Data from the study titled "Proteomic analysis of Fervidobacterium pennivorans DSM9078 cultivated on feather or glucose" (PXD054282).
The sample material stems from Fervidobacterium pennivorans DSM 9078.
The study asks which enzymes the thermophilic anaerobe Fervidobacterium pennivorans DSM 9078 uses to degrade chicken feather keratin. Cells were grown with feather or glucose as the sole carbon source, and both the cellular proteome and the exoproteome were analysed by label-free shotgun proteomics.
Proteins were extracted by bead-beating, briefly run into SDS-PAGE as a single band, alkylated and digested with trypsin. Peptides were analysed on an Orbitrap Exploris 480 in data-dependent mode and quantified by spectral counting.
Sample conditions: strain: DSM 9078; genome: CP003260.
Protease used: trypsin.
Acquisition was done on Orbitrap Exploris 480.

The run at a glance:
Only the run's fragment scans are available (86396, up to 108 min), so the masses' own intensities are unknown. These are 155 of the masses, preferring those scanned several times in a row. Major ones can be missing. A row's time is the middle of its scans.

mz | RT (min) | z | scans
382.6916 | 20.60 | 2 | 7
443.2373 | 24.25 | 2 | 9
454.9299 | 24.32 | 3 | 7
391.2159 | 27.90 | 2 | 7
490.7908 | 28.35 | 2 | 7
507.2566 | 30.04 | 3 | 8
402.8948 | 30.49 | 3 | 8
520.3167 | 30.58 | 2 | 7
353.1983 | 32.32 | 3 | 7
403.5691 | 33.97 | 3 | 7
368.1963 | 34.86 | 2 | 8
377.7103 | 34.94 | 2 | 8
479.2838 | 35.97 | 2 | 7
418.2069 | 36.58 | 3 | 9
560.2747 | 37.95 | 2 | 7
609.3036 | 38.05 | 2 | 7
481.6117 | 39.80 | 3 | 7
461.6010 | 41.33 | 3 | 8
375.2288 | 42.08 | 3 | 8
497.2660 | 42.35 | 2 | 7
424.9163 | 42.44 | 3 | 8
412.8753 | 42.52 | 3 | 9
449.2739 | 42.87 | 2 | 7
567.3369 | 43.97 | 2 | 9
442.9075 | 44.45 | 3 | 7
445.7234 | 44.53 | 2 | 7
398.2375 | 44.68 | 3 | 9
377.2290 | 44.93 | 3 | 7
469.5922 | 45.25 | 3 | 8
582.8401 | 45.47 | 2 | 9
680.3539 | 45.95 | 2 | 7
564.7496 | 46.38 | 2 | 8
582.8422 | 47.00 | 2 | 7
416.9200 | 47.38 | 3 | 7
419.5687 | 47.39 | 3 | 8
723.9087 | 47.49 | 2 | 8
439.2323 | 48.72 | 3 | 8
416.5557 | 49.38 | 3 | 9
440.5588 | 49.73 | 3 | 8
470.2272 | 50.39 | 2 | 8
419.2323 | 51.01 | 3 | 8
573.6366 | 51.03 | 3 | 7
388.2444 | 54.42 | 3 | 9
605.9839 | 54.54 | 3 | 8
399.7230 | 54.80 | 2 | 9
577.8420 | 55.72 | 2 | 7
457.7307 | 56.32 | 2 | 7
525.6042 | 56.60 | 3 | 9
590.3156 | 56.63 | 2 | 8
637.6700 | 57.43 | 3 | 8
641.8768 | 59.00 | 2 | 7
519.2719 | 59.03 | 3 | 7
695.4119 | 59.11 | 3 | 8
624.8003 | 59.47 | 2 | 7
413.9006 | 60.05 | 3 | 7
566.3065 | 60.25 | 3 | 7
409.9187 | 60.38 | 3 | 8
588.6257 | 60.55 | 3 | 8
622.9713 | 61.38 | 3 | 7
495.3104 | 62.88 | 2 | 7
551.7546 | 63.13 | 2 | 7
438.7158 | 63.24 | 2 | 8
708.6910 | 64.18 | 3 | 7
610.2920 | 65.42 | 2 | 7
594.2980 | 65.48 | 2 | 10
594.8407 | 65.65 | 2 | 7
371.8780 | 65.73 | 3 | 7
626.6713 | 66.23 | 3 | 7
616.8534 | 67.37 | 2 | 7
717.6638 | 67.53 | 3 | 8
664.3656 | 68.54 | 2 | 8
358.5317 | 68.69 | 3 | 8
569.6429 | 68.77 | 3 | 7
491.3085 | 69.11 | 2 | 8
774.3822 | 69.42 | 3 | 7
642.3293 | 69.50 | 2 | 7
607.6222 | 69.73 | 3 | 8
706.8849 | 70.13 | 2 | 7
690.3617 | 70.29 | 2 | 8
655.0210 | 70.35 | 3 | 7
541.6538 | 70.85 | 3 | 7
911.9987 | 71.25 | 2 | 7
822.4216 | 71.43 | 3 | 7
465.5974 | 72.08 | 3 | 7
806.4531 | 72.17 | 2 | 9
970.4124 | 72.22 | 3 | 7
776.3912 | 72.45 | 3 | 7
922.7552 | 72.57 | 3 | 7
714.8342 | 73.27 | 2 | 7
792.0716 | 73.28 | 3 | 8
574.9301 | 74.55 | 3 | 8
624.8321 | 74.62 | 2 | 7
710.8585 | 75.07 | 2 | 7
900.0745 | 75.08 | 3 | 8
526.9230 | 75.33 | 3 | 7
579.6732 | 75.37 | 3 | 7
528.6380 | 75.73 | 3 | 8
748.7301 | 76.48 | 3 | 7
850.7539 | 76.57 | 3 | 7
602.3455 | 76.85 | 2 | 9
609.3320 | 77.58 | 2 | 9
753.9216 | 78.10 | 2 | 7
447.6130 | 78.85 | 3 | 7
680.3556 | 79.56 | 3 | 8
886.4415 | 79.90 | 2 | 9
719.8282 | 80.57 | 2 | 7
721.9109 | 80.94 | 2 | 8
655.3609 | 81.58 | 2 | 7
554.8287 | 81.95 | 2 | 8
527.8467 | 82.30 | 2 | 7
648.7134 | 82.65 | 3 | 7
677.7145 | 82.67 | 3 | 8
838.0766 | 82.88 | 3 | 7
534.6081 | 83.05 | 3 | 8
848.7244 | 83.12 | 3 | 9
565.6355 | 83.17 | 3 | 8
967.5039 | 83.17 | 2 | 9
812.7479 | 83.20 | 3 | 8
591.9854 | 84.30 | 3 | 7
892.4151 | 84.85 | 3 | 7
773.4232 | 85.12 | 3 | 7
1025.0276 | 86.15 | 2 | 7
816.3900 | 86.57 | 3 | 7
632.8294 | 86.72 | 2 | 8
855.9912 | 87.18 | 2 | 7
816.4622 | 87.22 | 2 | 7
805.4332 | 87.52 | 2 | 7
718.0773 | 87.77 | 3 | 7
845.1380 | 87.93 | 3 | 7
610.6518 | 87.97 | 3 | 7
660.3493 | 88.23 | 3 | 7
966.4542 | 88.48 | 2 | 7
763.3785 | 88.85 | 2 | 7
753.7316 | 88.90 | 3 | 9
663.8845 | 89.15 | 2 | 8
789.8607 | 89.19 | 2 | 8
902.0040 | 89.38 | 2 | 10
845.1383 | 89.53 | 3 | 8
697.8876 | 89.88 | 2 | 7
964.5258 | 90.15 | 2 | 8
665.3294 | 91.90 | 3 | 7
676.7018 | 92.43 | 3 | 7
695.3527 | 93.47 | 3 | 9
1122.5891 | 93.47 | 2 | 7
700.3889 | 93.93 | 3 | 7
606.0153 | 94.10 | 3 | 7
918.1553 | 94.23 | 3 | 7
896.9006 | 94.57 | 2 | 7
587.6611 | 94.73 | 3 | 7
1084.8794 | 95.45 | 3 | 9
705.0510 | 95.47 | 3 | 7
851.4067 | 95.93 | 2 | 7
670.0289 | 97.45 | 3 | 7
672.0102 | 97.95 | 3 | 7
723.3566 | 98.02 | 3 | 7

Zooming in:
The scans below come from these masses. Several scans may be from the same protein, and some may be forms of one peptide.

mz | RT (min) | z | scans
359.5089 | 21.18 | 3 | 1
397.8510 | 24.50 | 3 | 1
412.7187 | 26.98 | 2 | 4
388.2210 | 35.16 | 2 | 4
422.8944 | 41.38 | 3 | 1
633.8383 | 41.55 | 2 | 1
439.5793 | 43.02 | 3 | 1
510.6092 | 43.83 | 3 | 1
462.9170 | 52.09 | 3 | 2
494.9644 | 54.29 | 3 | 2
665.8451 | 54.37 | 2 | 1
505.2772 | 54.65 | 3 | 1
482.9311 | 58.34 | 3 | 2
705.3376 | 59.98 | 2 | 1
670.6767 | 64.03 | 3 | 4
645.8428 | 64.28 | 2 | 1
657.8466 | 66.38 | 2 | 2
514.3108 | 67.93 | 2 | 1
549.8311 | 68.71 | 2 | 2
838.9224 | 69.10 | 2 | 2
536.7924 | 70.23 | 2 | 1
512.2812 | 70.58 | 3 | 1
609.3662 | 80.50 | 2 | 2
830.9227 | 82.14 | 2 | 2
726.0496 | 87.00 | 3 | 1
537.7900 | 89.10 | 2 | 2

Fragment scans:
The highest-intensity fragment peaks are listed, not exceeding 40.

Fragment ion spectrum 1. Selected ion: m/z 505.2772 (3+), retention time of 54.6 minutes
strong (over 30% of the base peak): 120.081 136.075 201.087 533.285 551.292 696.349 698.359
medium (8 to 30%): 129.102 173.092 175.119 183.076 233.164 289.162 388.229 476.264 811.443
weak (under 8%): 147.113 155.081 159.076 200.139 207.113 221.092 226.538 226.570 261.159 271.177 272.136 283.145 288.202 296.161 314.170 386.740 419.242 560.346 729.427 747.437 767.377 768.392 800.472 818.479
Annotation: y1 at 175.119, y2 at 288.202, y3 at 419.242, y4 at 476.264, y5 at 533.285, y6 at 696.349, b2 at 200.139, b7 at 747.437, b8 at 818.479, y2-NH3 at 271.177, b7-H2O at 729.427, b8-H2O at 800.472, imm. Y at 136.075
Peptide: AKLLYGTAYGGMIR
How sure: 99%
Not ruled out: none found
Probably co-isolated: EALFYVNR, 2+, precursor 506.27. Ions: b2 at 201.087, y2 at 289.162, b3 at 314.170, y3 at 388.229, y4 at 551.292, y5 at 698.359, y6 at 811.443

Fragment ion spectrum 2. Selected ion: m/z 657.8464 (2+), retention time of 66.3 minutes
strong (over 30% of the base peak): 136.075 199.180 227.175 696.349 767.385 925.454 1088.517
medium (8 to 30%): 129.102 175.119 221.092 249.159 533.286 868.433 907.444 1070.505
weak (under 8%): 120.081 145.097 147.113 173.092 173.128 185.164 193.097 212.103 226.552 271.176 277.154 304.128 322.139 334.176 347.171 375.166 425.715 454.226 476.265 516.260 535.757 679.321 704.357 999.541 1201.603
Compared with scan 1, the neutral mass is about 199.13 Da lighter. Recurring here: that scan's y1, y4, y5 and y6.
Annotation: y1 at 175.119, y4 at 476.265, y5 at 533.286, y6 at 696.349, y7 at 767.385, y8 at 868.433, y9 at 925.454, y10 at 1088.517, y11 at 1201.603, b2 at 227.175, y2-NH3 at 271.176, y5-NH3 at 516.260, y6-NH3 at 679.321, y8-H2O++ at 425.715, y9-H2O at 907.444, y9-H2O++ at 454.226, y10-H2O at 1070.505, y10-H2O++ at 535.757, a2 at 199.180, internal TA-CO at 145.097, internal TA at 173.092, internal YG-CO at 193.097, internal YG at 221.092, internal LY-CO at 249.159, internal LY at 277.154, internal YGT-H2O at 304.128, internal YGT at 322.139, internal LYG at 334.176, imm. Y at 136.075
Peptide: LLYGTAYGGMIR
How sure: 99%
Not ruled out: none found

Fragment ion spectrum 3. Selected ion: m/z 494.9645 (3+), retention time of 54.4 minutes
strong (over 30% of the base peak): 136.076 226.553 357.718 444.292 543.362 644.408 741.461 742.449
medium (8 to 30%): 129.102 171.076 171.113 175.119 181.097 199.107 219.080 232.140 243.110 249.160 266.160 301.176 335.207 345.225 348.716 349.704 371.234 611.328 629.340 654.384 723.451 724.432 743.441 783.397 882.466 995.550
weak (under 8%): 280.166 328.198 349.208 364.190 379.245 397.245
Annotation: y1 at 175.119, y2 at 232.140, y3 at 345.225, y4 at 444.292, y5 at 543.362, y6 at 644.408, y7 at 741.461, y7++ at 371.234, b2 at 266.160, b3 at 379.245, b5 at 629.340, y3-NH3 at 328.198, y7-H2O at 723.451, y7-NH3 at 724.432, b5-H2O at 611.328, internal LG at 171.113, internal PT-H2O at 181.097, internal PT at 199.107, internal PTVV at 397.245, imm. Y at 136.076
Peptide: HKLSYLPTVVLGR
How sure: 99%
Not ruled out: none found

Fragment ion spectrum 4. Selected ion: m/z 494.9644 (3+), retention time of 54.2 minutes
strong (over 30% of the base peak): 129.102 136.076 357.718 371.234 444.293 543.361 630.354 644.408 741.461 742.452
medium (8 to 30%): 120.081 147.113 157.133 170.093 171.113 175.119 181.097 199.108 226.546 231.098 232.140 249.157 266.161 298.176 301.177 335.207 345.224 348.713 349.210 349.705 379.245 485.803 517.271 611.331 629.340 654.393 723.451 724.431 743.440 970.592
Same precursor as scan 3 and at about the same time. The peaks in common include scan 3's y1, y2, y3, y4, y5, y6, y7 and y7++.
Annotation: y1 at 175.119, y2 at 232.140, y3 at 345.224, y4 at 444.293, y5 at 543.361, y6 at 644.408, y7 at 741.461, y7++ at 371.234, b2 at 266.161, b3 at 379.245, b5 at 629.340, y7-H2O at 723.451, y7-NH3 at 724.431, b5-H2O at 611.331, internal LG at 171.113, internal PT-H2O at 181.097, internal PT at 199.108, internal PTV at 298.176, imm. Y at 136.076
Peptide: HKLSYLPTVVLGR
How sure: 99%
Not ruled out: none found

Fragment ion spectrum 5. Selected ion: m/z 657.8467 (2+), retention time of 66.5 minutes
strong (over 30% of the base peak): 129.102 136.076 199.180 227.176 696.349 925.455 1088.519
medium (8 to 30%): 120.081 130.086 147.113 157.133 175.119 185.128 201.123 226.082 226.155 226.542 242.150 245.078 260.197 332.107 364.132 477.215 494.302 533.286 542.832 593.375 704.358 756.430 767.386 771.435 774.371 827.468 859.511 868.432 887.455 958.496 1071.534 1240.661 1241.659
The same precursor as scan 2 and at about the same time. Recurring here: that scan's b2, y1, y5, y6, y7, y8, y9 and y10.
Annotation: y1 at 175.119, y5 at 533.286, y6 at 696.349, y7 at 767.386, y8 at 868.432, y9 at 925.455, y10 at 1088.519, b2 at 227.176, a2 at 199.180, imm. Y at 136.076
Peptide: LLYGTAYGGMIR
How sure: 99%
Not ruled out: none found

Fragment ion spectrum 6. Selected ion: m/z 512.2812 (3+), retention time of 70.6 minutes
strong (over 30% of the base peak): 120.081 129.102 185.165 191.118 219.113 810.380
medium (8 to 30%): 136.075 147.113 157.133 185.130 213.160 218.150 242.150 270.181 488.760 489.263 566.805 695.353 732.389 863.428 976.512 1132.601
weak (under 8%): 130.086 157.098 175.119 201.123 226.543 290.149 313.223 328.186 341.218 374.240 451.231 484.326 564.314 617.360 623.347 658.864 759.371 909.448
Annotation: y1 at 147.113, y2 at 218.150, y4 at 374.240, y5 at 489.263, y6 at 617.360, y7 at 732.389, y8 at 863.428, y9 at 976.512, y9++ at 488.760, y11 at 1132.601, y11++ at 566.805, y12++ at 623.347, y13++ at 658.864, b2 at 219.113, b3 at 290.149, y1-H2O at 129.102, y1-NH3 at 130.086, y2-NH3 at 201.123, a2 at 191.118, internal GV at 157.098, internal AL-CO at 157.133, internal AL at 185.130, internal VL-CO at 185.165, internal VL at 213.160, internal ALG at 242.150, internal LGV at 270.181, internal ALGV at 341.218, imm. F at 120.081
Peptide: AFALGVLMDKDGVAK
How sure: 99%
Not ruled out: none found

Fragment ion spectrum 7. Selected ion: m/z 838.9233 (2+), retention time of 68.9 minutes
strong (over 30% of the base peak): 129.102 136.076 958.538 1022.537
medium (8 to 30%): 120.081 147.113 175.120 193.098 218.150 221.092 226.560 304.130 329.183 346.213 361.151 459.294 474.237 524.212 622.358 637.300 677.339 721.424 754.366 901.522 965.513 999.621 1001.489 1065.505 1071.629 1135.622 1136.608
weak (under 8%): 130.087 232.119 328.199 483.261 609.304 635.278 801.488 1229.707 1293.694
Annotation: y1 at 147.113, y2 at 218.150, y3 at 346.213, y4 at 459.294, y5 at 622.358, y6 at 721.424, y8 at 965.513, y8++ at 483.261, y9 at 1022.537, y10 at 1135.622, y12 at 1293.694, b2 at 221.092, y1-H2O at 129.102, y1-NH3 at 130.087, y3-H2O at 328.199, y3-NH3 at 329.183, y8-CH4SO at 901.522, y9-CH4SO at 958.538, y10-CH4SO at 1071.629, b5-H2O at 524.212, b6-H2O at 637.300, a2 at 193.098, imm. Y at 136.076
Peptide: YGYGTIGPM(ox)VYLQAK
How sure: 99%
Not ruled out: none found

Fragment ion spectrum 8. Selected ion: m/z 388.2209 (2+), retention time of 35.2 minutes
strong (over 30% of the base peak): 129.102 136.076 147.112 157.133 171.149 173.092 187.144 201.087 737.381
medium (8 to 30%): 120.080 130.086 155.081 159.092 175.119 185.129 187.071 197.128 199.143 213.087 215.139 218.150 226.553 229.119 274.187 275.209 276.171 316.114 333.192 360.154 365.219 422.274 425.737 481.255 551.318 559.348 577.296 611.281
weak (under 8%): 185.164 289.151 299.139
Annotation: y1 at 147.112, y2 at 218.150, y3 at 365.219, y5 at 577.296, y5++ at 289.151, b2 at 199.143, y1-H2O at 129.102, y1-NH3 at 130.086, a2 at 171.149, imm. F at 120.080
Peptide: VVPDFAK
How sure: 90%
Not ruled out: none found

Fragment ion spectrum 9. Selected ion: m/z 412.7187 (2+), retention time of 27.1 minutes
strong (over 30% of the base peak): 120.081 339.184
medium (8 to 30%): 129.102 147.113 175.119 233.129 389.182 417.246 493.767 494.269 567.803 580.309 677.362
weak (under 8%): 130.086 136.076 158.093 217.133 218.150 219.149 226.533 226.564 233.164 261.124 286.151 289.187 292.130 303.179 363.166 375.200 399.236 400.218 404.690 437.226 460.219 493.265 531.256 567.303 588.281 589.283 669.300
Annotation: y1 at 147.113, y2 at 218.150, y3 at 289.187, y4 at 417.246, y5 at 580.309, y6 at 677.362, y6++ at 339.184, y1-H2O at 129.102, y1-NH3 at 130.086, y4-H2O at 399.236, y4-NH3 at 400.218, a2 at 217.133, internal PY-CO at 233.129, internal PY at 261.124, internal YQ at 292.130, internal YQA at 363.166, internal PYQ at 389.182, internal PYQA at 460.219, internal PYQAA at 531.256, imm. F at 120.081, imm. Y at 136.076
Peptide: FPYQAAK
How sure: 99%
Not ruled out: none found

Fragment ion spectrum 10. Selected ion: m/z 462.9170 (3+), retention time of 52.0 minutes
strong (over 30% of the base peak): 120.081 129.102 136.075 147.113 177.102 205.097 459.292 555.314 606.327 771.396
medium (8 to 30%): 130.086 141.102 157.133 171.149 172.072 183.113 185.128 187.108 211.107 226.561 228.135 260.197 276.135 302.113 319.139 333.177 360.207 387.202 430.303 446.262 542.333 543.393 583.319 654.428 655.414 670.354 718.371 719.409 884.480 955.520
Annotation: y1 at 147.113, y3 at 333.177, y4 at 446.262, y5 at 583.319, y6 at 670.354, y7 at 771.396, y8 at 884.480, y9 at 955.520, b2 at 228.135, y1-H2O at 129.102, y1-NH3 at 130.086, b2-NH3 at 211.107, internal GFA at 276.135, internal NGF at 319.139, imm. F at 120.081
Peptide: LNGFAITSHLGEK
How sure: 99%
Not ruled out: none found

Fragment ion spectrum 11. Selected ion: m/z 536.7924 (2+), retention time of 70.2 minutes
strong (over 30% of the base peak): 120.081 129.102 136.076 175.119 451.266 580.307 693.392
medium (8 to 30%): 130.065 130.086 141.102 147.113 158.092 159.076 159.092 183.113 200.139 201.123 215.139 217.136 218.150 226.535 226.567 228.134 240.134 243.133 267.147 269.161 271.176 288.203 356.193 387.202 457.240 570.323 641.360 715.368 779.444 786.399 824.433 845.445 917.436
Against scan 10, this peptide measures about 314.16 Da lighter. The peaks in common include that scan's b2. Moved by the same mass: that scan's y5 to 269.161 (y2 here), y6 to 356.193 (y3 here), y7 to 457.240 (y4 here), y8 to 570.323 (y5 here), y9 to 641.360 (y6 here).
Annotation: y2 at 269.161, y3 at 356.193, y4 at 457.240, y5 at 570.323, y6 at 641.360, y8 at 845.445, b2 at 228.134, b3-H2O at 267.147, a2 at 200.139, imm. F at 120.081
Peptide: LNGFAITSHL
How sure: 95%
Not ruled out: none found

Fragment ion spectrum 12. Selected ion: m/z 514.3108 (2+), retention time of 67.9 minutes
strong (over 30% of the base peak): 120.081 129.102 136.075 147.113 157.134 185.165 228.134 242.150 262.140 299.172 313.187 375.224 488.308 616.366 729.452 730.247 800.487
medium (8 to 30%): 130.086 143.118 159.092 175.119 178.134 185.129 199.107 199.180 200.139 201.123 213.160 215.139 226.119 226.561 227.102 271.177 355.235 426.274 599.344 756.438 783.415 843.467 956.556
Annotation: y1 at 147.113, y2 at 262.140, y3 at 375.224, y4 at 488.308, y5 at 616.366, y6 at 729.452, y7 at 800.487, b3 at 228.134, b4 at 299.172, y1-H2O at 129.102, y1-NH3 at 130.086, y5-NH3 at 599.344, a3 at 200.139, a4 at 271.177, internal LA-CO at 157.134, internal LA at 185.129, internal IQ at 242.150, internal AIQ at 313.187, internal IQI at 355.235, internal LAIQ at 426.274
Peptide: GGLAIQILDK
How sure: 99%
Not ruled out: none found

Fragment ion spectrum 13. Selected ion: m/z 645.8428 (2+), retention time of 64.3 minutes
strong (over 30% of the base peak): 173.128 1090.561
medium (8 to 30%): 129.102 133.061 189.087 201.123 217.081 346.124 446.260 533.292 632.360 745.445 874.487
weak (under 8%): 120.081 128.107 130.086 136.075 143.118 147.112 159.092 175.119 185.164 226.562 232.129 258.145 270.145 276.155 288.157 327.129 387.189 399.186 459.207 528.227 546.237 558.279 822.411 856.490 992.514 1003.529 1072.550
Annotation: y1 at 147.112, y2 at 276.155, y4 at 446.260, y5 at 533.292, y6 at 632.360, y7 at 745.445, y8 at 874.487, y9 at 1003.529, y10 at 1090.561, b2 at 201.123, b3 at 288.157, b5 at 546.237, y1-H2O at 129.102, y1-NH3 at 130.086, y2-H2O at 258.145, y10-H2O at 1072.550, b3-H2O at 270.145, b4-H2O at 399.186, b5-H2O at 528.227, a2 at 173.128, internal SE-CO at 189.087, internal SE at 217.081, internal SEE at 346.124, internal SGIE at 387.189, internal ISEE at 459.207
Peptide: SISEEIVSGIEK
How sure: 99%
Not ruled out: none found

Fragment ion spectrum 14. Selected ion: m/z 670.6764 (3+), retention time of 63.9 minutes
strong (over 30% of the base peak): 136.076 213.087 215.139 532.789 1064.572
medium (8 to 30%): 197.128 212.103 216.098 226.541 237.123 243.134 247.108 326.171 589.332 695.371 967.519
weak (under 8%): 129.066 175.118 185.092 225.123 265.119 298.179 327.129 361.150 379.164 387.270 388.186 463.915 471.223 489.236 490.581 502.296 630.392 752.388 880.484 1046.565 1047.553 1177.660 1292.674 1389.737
Annotation: nothing assigned
Peptide: unknown

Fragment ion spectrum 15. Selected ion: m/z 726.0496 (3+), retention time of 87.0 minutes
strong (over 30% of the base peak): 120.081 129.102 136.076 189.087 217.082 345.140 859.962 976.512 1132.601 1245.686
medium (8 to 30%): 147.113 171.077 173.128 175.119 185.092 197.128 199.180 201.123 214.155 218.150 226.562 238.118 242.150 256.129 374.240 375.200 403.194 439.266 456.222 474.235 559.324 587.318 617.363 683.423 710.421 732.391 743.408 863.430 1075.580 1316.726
Against scan 6, the neutral mass is about 641.31 Da heavier. Recurring here: scan 6's y1, y2, y4, y6, y7, y8, y9 and y11.
Annotation: y1 at 147.113, y2 at 218.150, y4 at 374.240, y6 at 617.363, y7 at 732.391, y8 at 863.430, y9 at 976.512, y10 at 1075.580, y11 at 1132.601, y12 at 1245.686, y13 at 1316.726, y17++ at 859.962, b2 at 217.082, b3 at 345.140, y1-H2O at 129.102, y2-NH3 at 201.123, a2 at 189.087, internal PS at 185.092, internal QI-CO at 214.155, internal PSA-H2O at 238.118, internal QI at 242.150, internal PSA at 256.129, internal PSAFA at 474.235, internal PSAFAL at 587.318, imm. F at 120.081
Peptide: SEQIPSAFALGVLMDKDGVAK
How sure: 99%
Not ruled out: none found

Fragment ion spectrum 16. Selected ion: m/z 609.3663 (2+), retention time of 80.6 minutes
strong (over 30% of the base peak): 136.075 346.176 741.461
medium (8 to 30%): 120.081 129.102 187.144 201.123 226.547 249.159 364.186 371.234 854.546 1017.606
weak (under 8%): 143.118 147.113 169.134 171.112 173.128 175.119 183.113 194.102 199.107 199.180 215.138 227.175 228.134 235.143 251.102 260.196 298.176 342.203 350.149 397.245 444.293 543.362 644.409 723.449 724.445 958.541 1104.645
Relative to scan 4, the neutral mass is about 265.15 Da lighter. Recurring here: that scan's y1, y4, y5, y6, y7 and y7++. Moved by the same mass: scan 4's b5 to 364.186 (b3 here).
Annotation: y1 at 175.119, y4 at 444.293, y5 at 543.362, y6 at 644.409, y7 at 741.461, y7++ at 371.234, y8 at 854.546, y9 at 1017.606, y10 at 1104.645, b2 at 201.123, b3 at 364.186, y7-H2O at 723.449, b2-H2O at 183.113, b3-H2O at 346.176, a2 at 173.128, internal LG-CO at 143.118, internal LG at 171.112, internal PT at 199.107, internal SY at 251.102, internal PTV at 298.176, internal PTVV at 397.245, imm. Y at 136.075
Peptide: LSYLPTVVLGR
How sure: 99%
Not ruled out: none found

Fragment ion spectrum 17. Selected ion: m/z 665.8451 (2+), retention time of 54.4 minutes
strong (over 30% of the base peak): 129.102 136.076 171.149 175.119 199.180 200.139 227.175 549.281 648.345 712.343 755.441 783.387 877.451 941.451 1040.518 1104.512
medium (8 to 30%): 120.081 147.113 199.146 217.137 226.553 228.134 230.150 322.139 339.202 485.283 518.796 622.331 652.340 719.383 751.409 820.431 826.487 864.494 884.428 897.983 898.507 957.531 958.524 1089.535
Compared with scan 5, the neutral mass is about 16.00 Da heavier. Recurring here: that scan's b2 and y1. Moved by the same mass: that scan's y5 to 549.281, y6 to 712.343, y7 to 783.387, y8 to 884.428, y9 to 941.451.
Annotation: y1 at 175.119, y5 at 549.281, y6 at 712.343, y7 at 783.387, y8 at 884.428, y9 at 941.451, y10 at 1104.512, b2 at 227.175, y5-CH4SO at 485.283, y6-CH4SO at 648.345, y7-CH4SO at 719.383, y8-CH4SO at 820.431, y9-CH4SO at 877.451, y10-CH4SO at 1040.518, a2 at 199.180, internal YGT at 322.139, imm. Y at 136.076
Peptide: LLYGTAYGGM(ox)IR
How sure: 99%
Not ruled out: none found
Probably co-isolated: HSNAVLVENGLIVDAYKR, 3+, precursor 666.70. Ions: b6 at 622.331, y5 at 652.340, y6 at 751.409, y7 at 864.494

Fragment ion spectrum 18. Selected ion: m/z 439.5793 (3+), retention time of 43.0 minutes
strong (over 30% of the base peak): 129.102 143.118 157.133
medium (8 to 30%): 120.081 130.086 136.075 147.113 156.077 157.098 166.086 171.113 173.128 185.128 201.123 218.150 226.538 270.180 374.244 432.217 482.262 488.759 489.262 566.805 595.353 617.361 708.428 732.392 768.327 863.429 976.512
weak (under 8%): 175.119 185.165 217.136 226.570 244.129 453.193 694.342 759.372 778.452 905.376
Relative to scan 6, the neutral mass is about 218.11 Da lighter. Shared peaks include that scan's y4, y5, y6, y7, y8, y9, y9++ and y11++.
Annotation: y1 at 147.113, y2 at 218.150, y4 at 374.244, y5 at 489.262, y6 at 617.361, y7 at 732.392, y8 at 863.429, y8++ at 432.217, y9 at 976.512, y9++ at 488.759, y11++ at 566.805, b2 at 185.128, y1-H2O at 129.102, y1-NH3 at 130.086, y2-NH3 at 201.123, a2 at 157.133, internal LG-CO at 143.118, internal GV at 157.098, internal LG at 171.113, internal DK at 244.129, internal LGV at 270.180
Peptide: ALGVLMDKDGVAK
How sure: 99%
Not ruled out: none found

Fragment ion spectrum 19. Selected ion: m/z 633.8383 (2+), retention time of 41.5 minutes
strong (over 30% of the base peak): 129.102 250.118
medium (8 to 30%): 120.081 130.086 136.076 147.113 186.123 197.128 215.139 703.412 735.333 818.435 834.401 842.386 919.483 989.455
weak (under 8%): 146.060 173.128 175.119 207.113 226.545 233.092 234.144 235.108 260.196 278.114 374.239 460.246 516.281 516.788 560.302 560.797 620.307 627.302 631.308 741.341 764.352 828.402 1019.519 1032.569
Annotation: y1 at 175.119, y6 at 703.412, y7 at 818.435, y8 at 919.483, y8++ at 460.246, y9 at 1032.569, y9++ at 516.788, y10++ at 560.302, b2 at 235.108, a2 at 207.113, imm. F at 120.081
Peptide: FSITDSKDVVR
How sure: 99%
Not ruled out: none found

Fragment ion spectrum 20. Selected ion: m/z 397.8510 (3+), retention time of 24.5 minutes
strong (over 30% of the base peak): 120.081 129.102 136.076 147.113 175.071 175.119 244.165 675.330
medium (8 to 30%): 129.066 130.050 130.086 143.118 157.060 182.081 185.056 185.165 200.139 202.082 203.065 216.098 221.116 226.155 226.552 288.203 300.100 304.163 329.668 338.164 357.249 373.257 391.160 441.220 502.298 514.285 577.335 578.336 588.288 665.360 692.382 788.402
Annotation: y1 at 175.119, y2 at 304.163, y3 at 441.220, y3++ at 221.116, y4 at 588.288, y5 at 675.330, y5++ at 338.164, y6 at 788.402, b2 at 203.065, b2-H2O at 185.056, a2 at 175.071, imm. F at 120.081
Peptide: DSSNLSFHER
How sure: 99%
Not ruled out: none found

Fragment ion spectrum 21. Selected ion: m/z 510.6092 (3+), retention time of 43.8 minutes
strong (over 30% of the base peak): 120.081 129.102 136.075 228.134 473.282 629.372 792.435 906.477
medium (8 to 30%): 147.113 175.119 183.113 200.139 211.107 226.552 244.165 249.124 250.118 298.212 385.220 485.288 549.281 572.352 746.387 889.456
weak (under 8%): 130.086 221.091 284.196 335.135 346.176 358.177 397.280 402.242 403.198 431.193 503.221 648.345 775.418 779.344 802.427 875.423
Compared with scan 1, this peptide measures about 16.00 Da heavier. Recurring here: that scan's b2 and y1. Shifted by that mass: that scan's y5 to 549.281.
Annotation: y1 at 175.119, y5 at 549.281, b2 at 200.139, y6-CH4SO at 648.345, b2-NH3 at 183.113, b5-NH3 at 572.352, b6-NH3 at 629.372, imm. Y at 136.075
Peptide: AKLLYGTAYGGM(ox)IR
How sure: 60%
Not ruled out: something unlisted (40%)

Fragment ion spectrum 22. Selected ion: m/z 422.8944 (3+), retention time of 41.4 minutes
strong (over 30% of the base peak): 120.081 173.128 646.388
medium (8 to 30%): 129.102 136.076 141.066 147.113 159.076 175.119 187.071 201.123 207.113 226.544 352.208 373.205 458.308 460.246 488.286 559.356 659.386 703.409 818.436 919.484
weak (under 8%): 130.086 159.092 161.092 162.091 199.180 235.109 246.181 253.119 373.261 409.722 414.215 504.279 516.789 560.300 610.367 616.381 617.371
The same neutral mass as scan 19, in a different charge state and at about the same time. Shared peaks include scan 19's b2, y1, y6, y7, y8, y8++, y9++ and y10++.
Annotation: y1 at 175.119, y4 at 488.286, y5 at 616.381, y6 at 703.409, y6++ at 352.208, y7 at 818.436, y7++ at 409.722, y8 at 919.484, y8++ at 460.246, y9++ at 516.789, y10++ at 560.300, b2 at 235.109, a2 at 207.113, imm. F at 120.081
Peptide: FSITDSKDVVR
How sure: 99%
Not ruled out: none found

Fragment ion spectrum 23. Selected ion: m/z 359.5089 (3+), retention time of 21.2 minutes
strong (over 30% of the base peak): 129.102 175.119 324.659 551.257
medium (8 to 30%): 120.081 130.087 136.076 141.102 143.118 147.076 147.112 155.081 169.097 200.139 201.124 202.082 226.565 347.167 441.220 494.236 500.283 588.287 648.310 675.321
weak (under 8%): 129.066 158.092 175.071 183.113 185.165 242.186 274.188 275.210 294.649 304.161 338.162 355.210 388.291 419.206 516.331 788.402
Relative to scan 20, this peptide measures about 115.03 Da lighter. Shared peaks include scan 20's y1, y2, y3, y4, y5, y5++ and y6.
Annotation: y1 at 175.119, y2 at 304.161, y3 at 441.220, y4 at 588.287, y4++ at 294.649, y5 at 675.321, y5++ at 338.162, y6 at 788.402, b2 at 175.071, y1-NH3 at 158.092, a2 at 147.076, imm. F at 120.081
Peptide: SSNLSFHER
How sure: 99%
Not ruled out: none found

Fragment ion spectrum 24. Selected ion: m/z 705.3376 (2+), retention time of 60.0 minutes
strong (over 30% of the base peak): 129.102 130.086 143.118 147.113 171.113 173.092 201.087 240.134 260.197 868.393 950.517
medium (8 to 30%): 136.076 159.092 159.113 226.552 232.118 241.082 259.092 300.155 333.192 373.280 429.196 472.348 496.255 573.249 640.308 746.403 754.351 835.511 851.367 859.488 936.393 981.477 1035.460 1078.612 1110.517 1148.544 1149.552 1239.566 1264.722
Annotation: y1 at 147.113, y2 at 333.192, y3 at 496.255, y5 at 640.308, y6 at 754.351, y7 at 868.393, y8 at 981.477, y9 at 1110.517, y10 at 1239.566, b2 at 171.113, b3 at 300.155, b4 at 429.196, y1-H2O at 129.102, y1-NH3 at 130.086, y7-NH3 at 851.367, a2 at 143.118, internal EE-H2O at 241.082, internal EE at 259.092, imm. Y at 136.076, imm. W at 159.092
Peptide: GLEEINNGSYWK
How sure: 99%
Not ruled out: none found

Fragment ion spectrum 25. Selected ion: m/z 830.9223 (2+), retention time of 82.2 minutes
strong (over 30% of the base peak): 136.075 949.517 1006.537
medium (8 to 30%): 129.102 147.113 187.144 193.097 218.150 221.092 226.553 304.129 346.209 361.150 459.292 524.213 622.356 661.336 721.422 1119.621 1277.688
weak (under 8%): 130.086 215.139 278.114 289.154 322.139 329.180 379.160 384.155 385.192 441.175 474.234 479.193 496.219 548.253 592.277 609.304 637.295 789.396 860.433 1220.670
Compared with scan 7, the neutral mass is about 16.00 Da lighter. The peaks in common include scan 7's b2, y1, y2, y3, y4, y5 and y6. Moved by the same mass: that scan's y8 to 949.517, y9 to 1006.537, y10 to 1119.621, y12 to 1277.688.
Annotation: y1 at 147.113, y2 at 218.150, y3 at 346.209, y4 at 459.292, y5 at 622.356, y6 at 721.422, y8 at 949.517, y9 at 1006.537, y10 at 1119.621, y11 at 1220.670, y12 at 1277.688, b2 at 221.092, b3 at 384.155, b4 at 441.175, y1-H2O at 129.102, y1-NH3 at 130.086, y3-NH3 at 329.180, b5-H2O at 524.213, b6-H2O at 637.295, a2 at 193.097, internal TI-CO at 187.144, internal TI at 215.139, internal GYG at 278.114, internal YGT-H2O at 304.129, internal YGT at 322.139, internal GYGT at 379.160, internal GPMV at 385.192, imm. Y at 136.075
Peptide: YGYGTIGPMVYLQAK
How sure: 99%
Not ruled out: none found

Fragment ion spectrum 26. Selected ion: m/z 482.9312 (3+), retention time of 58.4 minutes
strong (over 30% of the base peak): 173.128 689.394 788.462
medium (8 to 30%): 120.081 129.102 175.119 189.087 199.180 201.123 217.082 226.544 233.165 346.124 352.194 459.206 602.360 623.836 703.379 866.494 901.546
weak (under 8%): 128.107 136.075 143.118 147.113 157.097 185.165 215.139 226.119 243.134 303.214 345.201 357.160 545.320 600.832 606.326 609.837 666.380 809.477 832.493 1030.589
Relative to scan 13, this peptide measures about 156.10 Da heavier. The peaks in common include scan 13's b2. Moved by the same mass: scan 13's y1 to 303.214 (y2 here), y4 to 602.360 (y5 here), y5 to 689.394 (y6 here), y6 to 788.462 (y7 here), y7 to 901.546 (y8 here).
Annotation: y1 at 175.119, y2 at 303.214, y5 at 602.360, y6 at 689.394, y6++ at 345.201, y7 at 788.462, y8 at 901.546, y9 at 1030.589, y11++ at 623.836, b2 at 201.123, a2 at 173.128, internal SE-CO at 189.087, internal EI-CO at 215.139, internal SE at 217.082, internal EI at 243.134, internal SEE at 346.124, internal ISEE at 459.206
Peptide: SISEEIVSGIEKR
How sure: 99%
Not ruled out: none found

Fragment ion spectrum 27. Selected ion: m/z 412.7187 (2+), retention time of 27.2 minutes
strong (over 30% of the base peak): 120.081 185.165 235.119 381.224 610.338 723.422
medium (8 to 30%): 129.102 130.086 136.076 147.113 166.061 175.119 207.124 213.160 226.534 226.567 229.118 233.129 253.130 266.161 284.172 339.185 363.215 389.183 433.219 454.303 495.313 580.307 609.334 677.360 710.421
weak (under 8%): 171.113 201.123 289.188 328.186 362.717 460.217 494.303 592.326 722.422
The same precursor as scan 9 and at about the same time. Shared peaks include scan 9's y1, y3, y5, y6 and y6++.
Annotation: y1 at 147.113, y3 at 289.188, y5 at 580.307, y6 at 677.360, y6++ at 339.185, y1-H2O at 129.102, y1-NH3 at 130.086, y2-NH3 at 201.123, internal PYQ at 389.183, internal PYQA at 460.217, imm. F at 120.081, imm. Y at 136.076
Peptide: FPYQAAK
How sure: 95%
Not ruled out: none found
Probably co-isolated: VLDLPHK, 2+, precursor 411.25. Ions: b2 at 213.160, y2 at 284.172, b3 at 328.186, y3 at 381.224, y5 at 609.334, y6 at 722.422

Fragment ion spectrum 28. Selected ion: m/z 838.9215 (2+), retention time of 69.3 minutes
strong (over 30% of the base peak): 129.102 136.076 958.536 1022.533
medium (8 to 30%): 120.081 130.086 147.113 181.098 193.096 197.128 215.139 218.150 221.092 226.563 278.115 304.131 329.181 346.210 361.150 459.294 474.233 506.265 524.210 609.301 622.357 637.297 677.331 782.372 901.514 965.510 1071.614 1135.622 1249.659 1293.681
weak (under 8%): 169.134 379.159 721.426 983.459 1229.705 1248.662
The same precursor as scan 7 and at about the same time. The peaks in common include that scan's y3, y4, y5, y6, y8, y9, y10 and y12.
Annotation: y1 at 147.113, y2 at 218.150, y3 at 346.210, y4 at 459.294, y5 at 622.357, y6 at 721.426, y8 at 965.510, y9 at 1022.533, y10 at 1135.622, y12 at 1293.681, b2 at 221.092, y1-H2O at 129.102, y1-NH3 at 130.086, y3-NH3 at 329.181, y8-CH4SO at 901.514, y9-CH4SO at 958.536, y10-CH4SO at 1071.614, b5-H2O at 524.210, b6-H2O at 637.297, a2 at 193.096, internal TI-H2O at 197.128, internal TI at 215.139, internal GYG at 278.115, internal GYGT at 379.159, imm. Y at 136.076
Peptide: YGYGTIGPM(ox)VYLQAK
How sure: 99%
Not ruled out: none found

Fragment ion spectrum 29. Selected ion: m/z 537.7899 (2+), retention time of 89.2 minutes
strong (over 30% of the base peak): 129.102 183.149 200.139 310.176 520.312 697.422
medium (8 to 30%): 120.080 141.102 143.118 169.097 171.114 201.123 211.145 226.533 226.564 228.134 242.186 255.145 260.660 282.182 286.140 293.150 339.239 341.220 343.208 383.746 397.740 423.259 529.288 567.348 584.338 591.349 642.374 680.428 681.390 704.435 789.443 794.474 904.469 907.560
Annotation: y3 at 343.208, y4 at 529.288, y5 at 642.374, y6 at 789.443, y7 at 904.469, b2 at 171.114, b3 at 286.140, y2-NH3 at 255.145, a2 at 143.118, imm. F at 120.080
Peptide: GLDFLWAPR
How sure: 99%
Not ruled out: none found
Probably co-isolated: NLLKDLPIIAPIKY, 3+, precursor 537.67. Ions: b2 at 228.134, y2 at 310.176, b3 at 341.220, y3 at 423.259, y4 at 520.312, b5 at 584.338, y5 at 591.349, b6 at 697.422, y6 at 704.435, b7 at 794.474, b8 at 907.560

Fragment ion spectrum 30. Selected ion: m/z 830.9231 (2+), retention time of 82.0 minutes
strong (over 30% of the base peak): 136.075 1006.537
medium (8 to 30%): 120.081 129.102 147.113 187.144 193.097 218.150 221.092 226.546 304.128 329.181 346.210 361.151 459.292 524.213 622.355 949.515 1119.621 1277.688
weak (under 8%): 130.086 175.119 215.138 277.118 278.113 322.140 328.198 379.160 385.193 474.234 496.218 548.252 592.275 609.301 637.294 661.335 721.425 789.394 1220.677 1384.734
The same precursor as scan 25 and at about the same time. Recurring here: that scan's y4, y5, y6, y8, y9, y10, y11 and y12.
Annotation: y1 at 147.113, y2 at 218.150, y3 at 346.210, y4 at 459.292, y5 at 622.355, y6 at 721.425, y8 at 949.515, y9 at 1006.537, y10 at 1119.621, y11 at 1220.677, y12 at 1277.688, b2 at 221.092, y1-H2O at 129.102, y1-NH3 at 130.086, y3-H2O at 328.198, y3-NH3 at 329.181, b5-H2O at 524.213, b6-H2O at 637.294, a2 at 193.097, internal TI-CO at 187.144, internal TI at 215.138, internal GYG at 278.113, internal YGT-H2O at 304.128, internal YGT at 322.140, internal GYGT at 379.160, imm. Y at 136.075
Peptide: YGYGTIGPMVYLQAK
How sure: 99%
Not ruled out: none found

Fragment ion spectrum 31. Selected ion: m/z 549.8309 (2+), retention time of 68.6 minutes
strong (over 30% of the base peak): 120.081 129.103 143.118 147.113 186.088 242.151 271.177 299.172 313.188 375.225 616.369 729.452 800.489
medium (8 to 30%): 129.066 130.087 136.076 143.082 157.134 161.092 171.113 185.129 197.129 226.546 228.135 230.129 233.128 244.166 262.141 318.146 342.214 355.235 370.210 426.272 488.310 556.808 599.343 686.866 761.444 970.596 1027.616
Relative to scan 12, this peptide measures about 71.04 Da heavier. The peaks in common include that scan's y1, y2, y3, y4, y5, y6 and y7. Shifted by that mass: scan 12's b3 to 299.172 (b4 here), b4 to 370.210 (b5 here).
Annotation: y1 at 147.113, y2 at 262.141, y3 at 375.225, y4 at 488.310, y5 at 616.369, y6 at 729.452, y7 at 800.489, y9 at 970.596, y10 at 1027.616, b2 at 129.066, b3 at 186.088, b4 at 299.172, b5 at 370.210, y1-H2O at 129.103, y1-NH3 at 130.087, y5-NH3 at 599.343, a4 at 271.177, a5 at 342.214, internal GL-CO at 143.118, internal LA-CO at 157.134, internal GL at 171.113, internal LA at 185.129, internal GGL at 228.135, internal IQ at 242.151, internal AIQ at 313.188, internal IQI at 355.235, internal LAIQ at 426.272
Peptide: AGGLAIQILDK
How sure: 99%
Not ruled out: none found

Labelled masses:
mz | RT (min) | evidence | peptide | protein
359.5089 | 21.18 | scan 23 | SSNLSFHER | Transporter (H9UEC8)
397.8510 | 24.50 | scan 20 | DSSNLSFHER | Transporter (H9UEC8)
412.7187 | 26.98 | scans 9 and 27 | FPYQAAK | Transporter (H9UEC8)
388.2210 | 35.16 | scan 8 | VVPDFAK | Transporter (H9UEC8)
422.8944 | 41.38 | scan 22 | FSITDSKDVVR | hslO
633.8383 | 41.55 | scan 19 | FSITDSKDVVR | hslO
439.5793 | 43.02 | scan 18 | ALGVLMDKDGVAK | hslO
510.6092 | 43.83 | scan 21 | AKLLYGTAYGGM(ox)IR (uncertain) | hslO, if the peptide is right
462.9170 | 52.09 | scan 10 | LNGFAITSHLGEK | hslO
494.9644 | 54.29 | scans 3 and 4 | HKLSYLPTVVLGR | hslO
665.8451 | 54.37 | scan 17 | LLYGTAYGGM(ox)IR | hslO
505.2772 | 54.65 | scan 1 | AKLLYGTAYGGMIR | hslO
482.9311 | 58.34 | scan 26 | SISEEIVSGIEKR | hslO
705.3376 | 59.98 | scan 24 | GLEEINNGSYWK | Transporter (H9UEC8)
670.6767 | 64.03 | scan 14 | no label | -
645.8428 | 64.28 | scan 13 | SISEEIVSGIEK | hslO
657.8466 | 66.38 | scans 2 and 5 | LLYGTAYGGMIR | hslO
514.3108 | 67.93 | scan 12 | GGLAIQILDK | hslO
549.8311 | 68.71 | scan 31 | AGGLAIQILDK | hslO
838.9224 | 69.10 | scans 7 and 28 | YGYGTIGPM(ox)VYLQAK | Transporter (H9UEC8)
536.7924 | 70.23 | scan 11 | LNGFAITSHL | hslO
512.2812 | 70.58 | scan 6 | AFALGVLMDKDGVAK | hslO
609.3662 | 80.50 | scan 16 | LSYLPTVVLGR | hslO
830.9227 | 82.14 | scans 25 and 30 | YGYGTIGPMVYLQAK | Transporter (H9UEC8)
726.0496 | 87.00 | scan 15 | SEQIPSAFALGVLMDKDGVAK | hslO
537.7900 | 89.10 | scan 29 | GLDFLWAPR | Transporter (H9UEC8)

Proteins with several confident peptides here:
- Scans 1, 2, 3, 4, 5, 6, 10, 11, 12, 13, 15, 16, 17, 18, 19, 22, 26 and 31: 14 peptides of 33 kDa chaperonin (hslO, H9U9P6). These scans cover residues 2-26, 32-44 and 149-206 of its 290 residues. Scan 21 may belong here too.
- Scans 7, 8, 9, 20, 23, 24, 25, 27, 28, 29 and 30: 7 peptides of Transporter (Ferpe_1820, H9UEC8). These scans cover residues 12-21, 47-53, 88-102, 233-241, 440-451 and 488-494 of its 537 residues.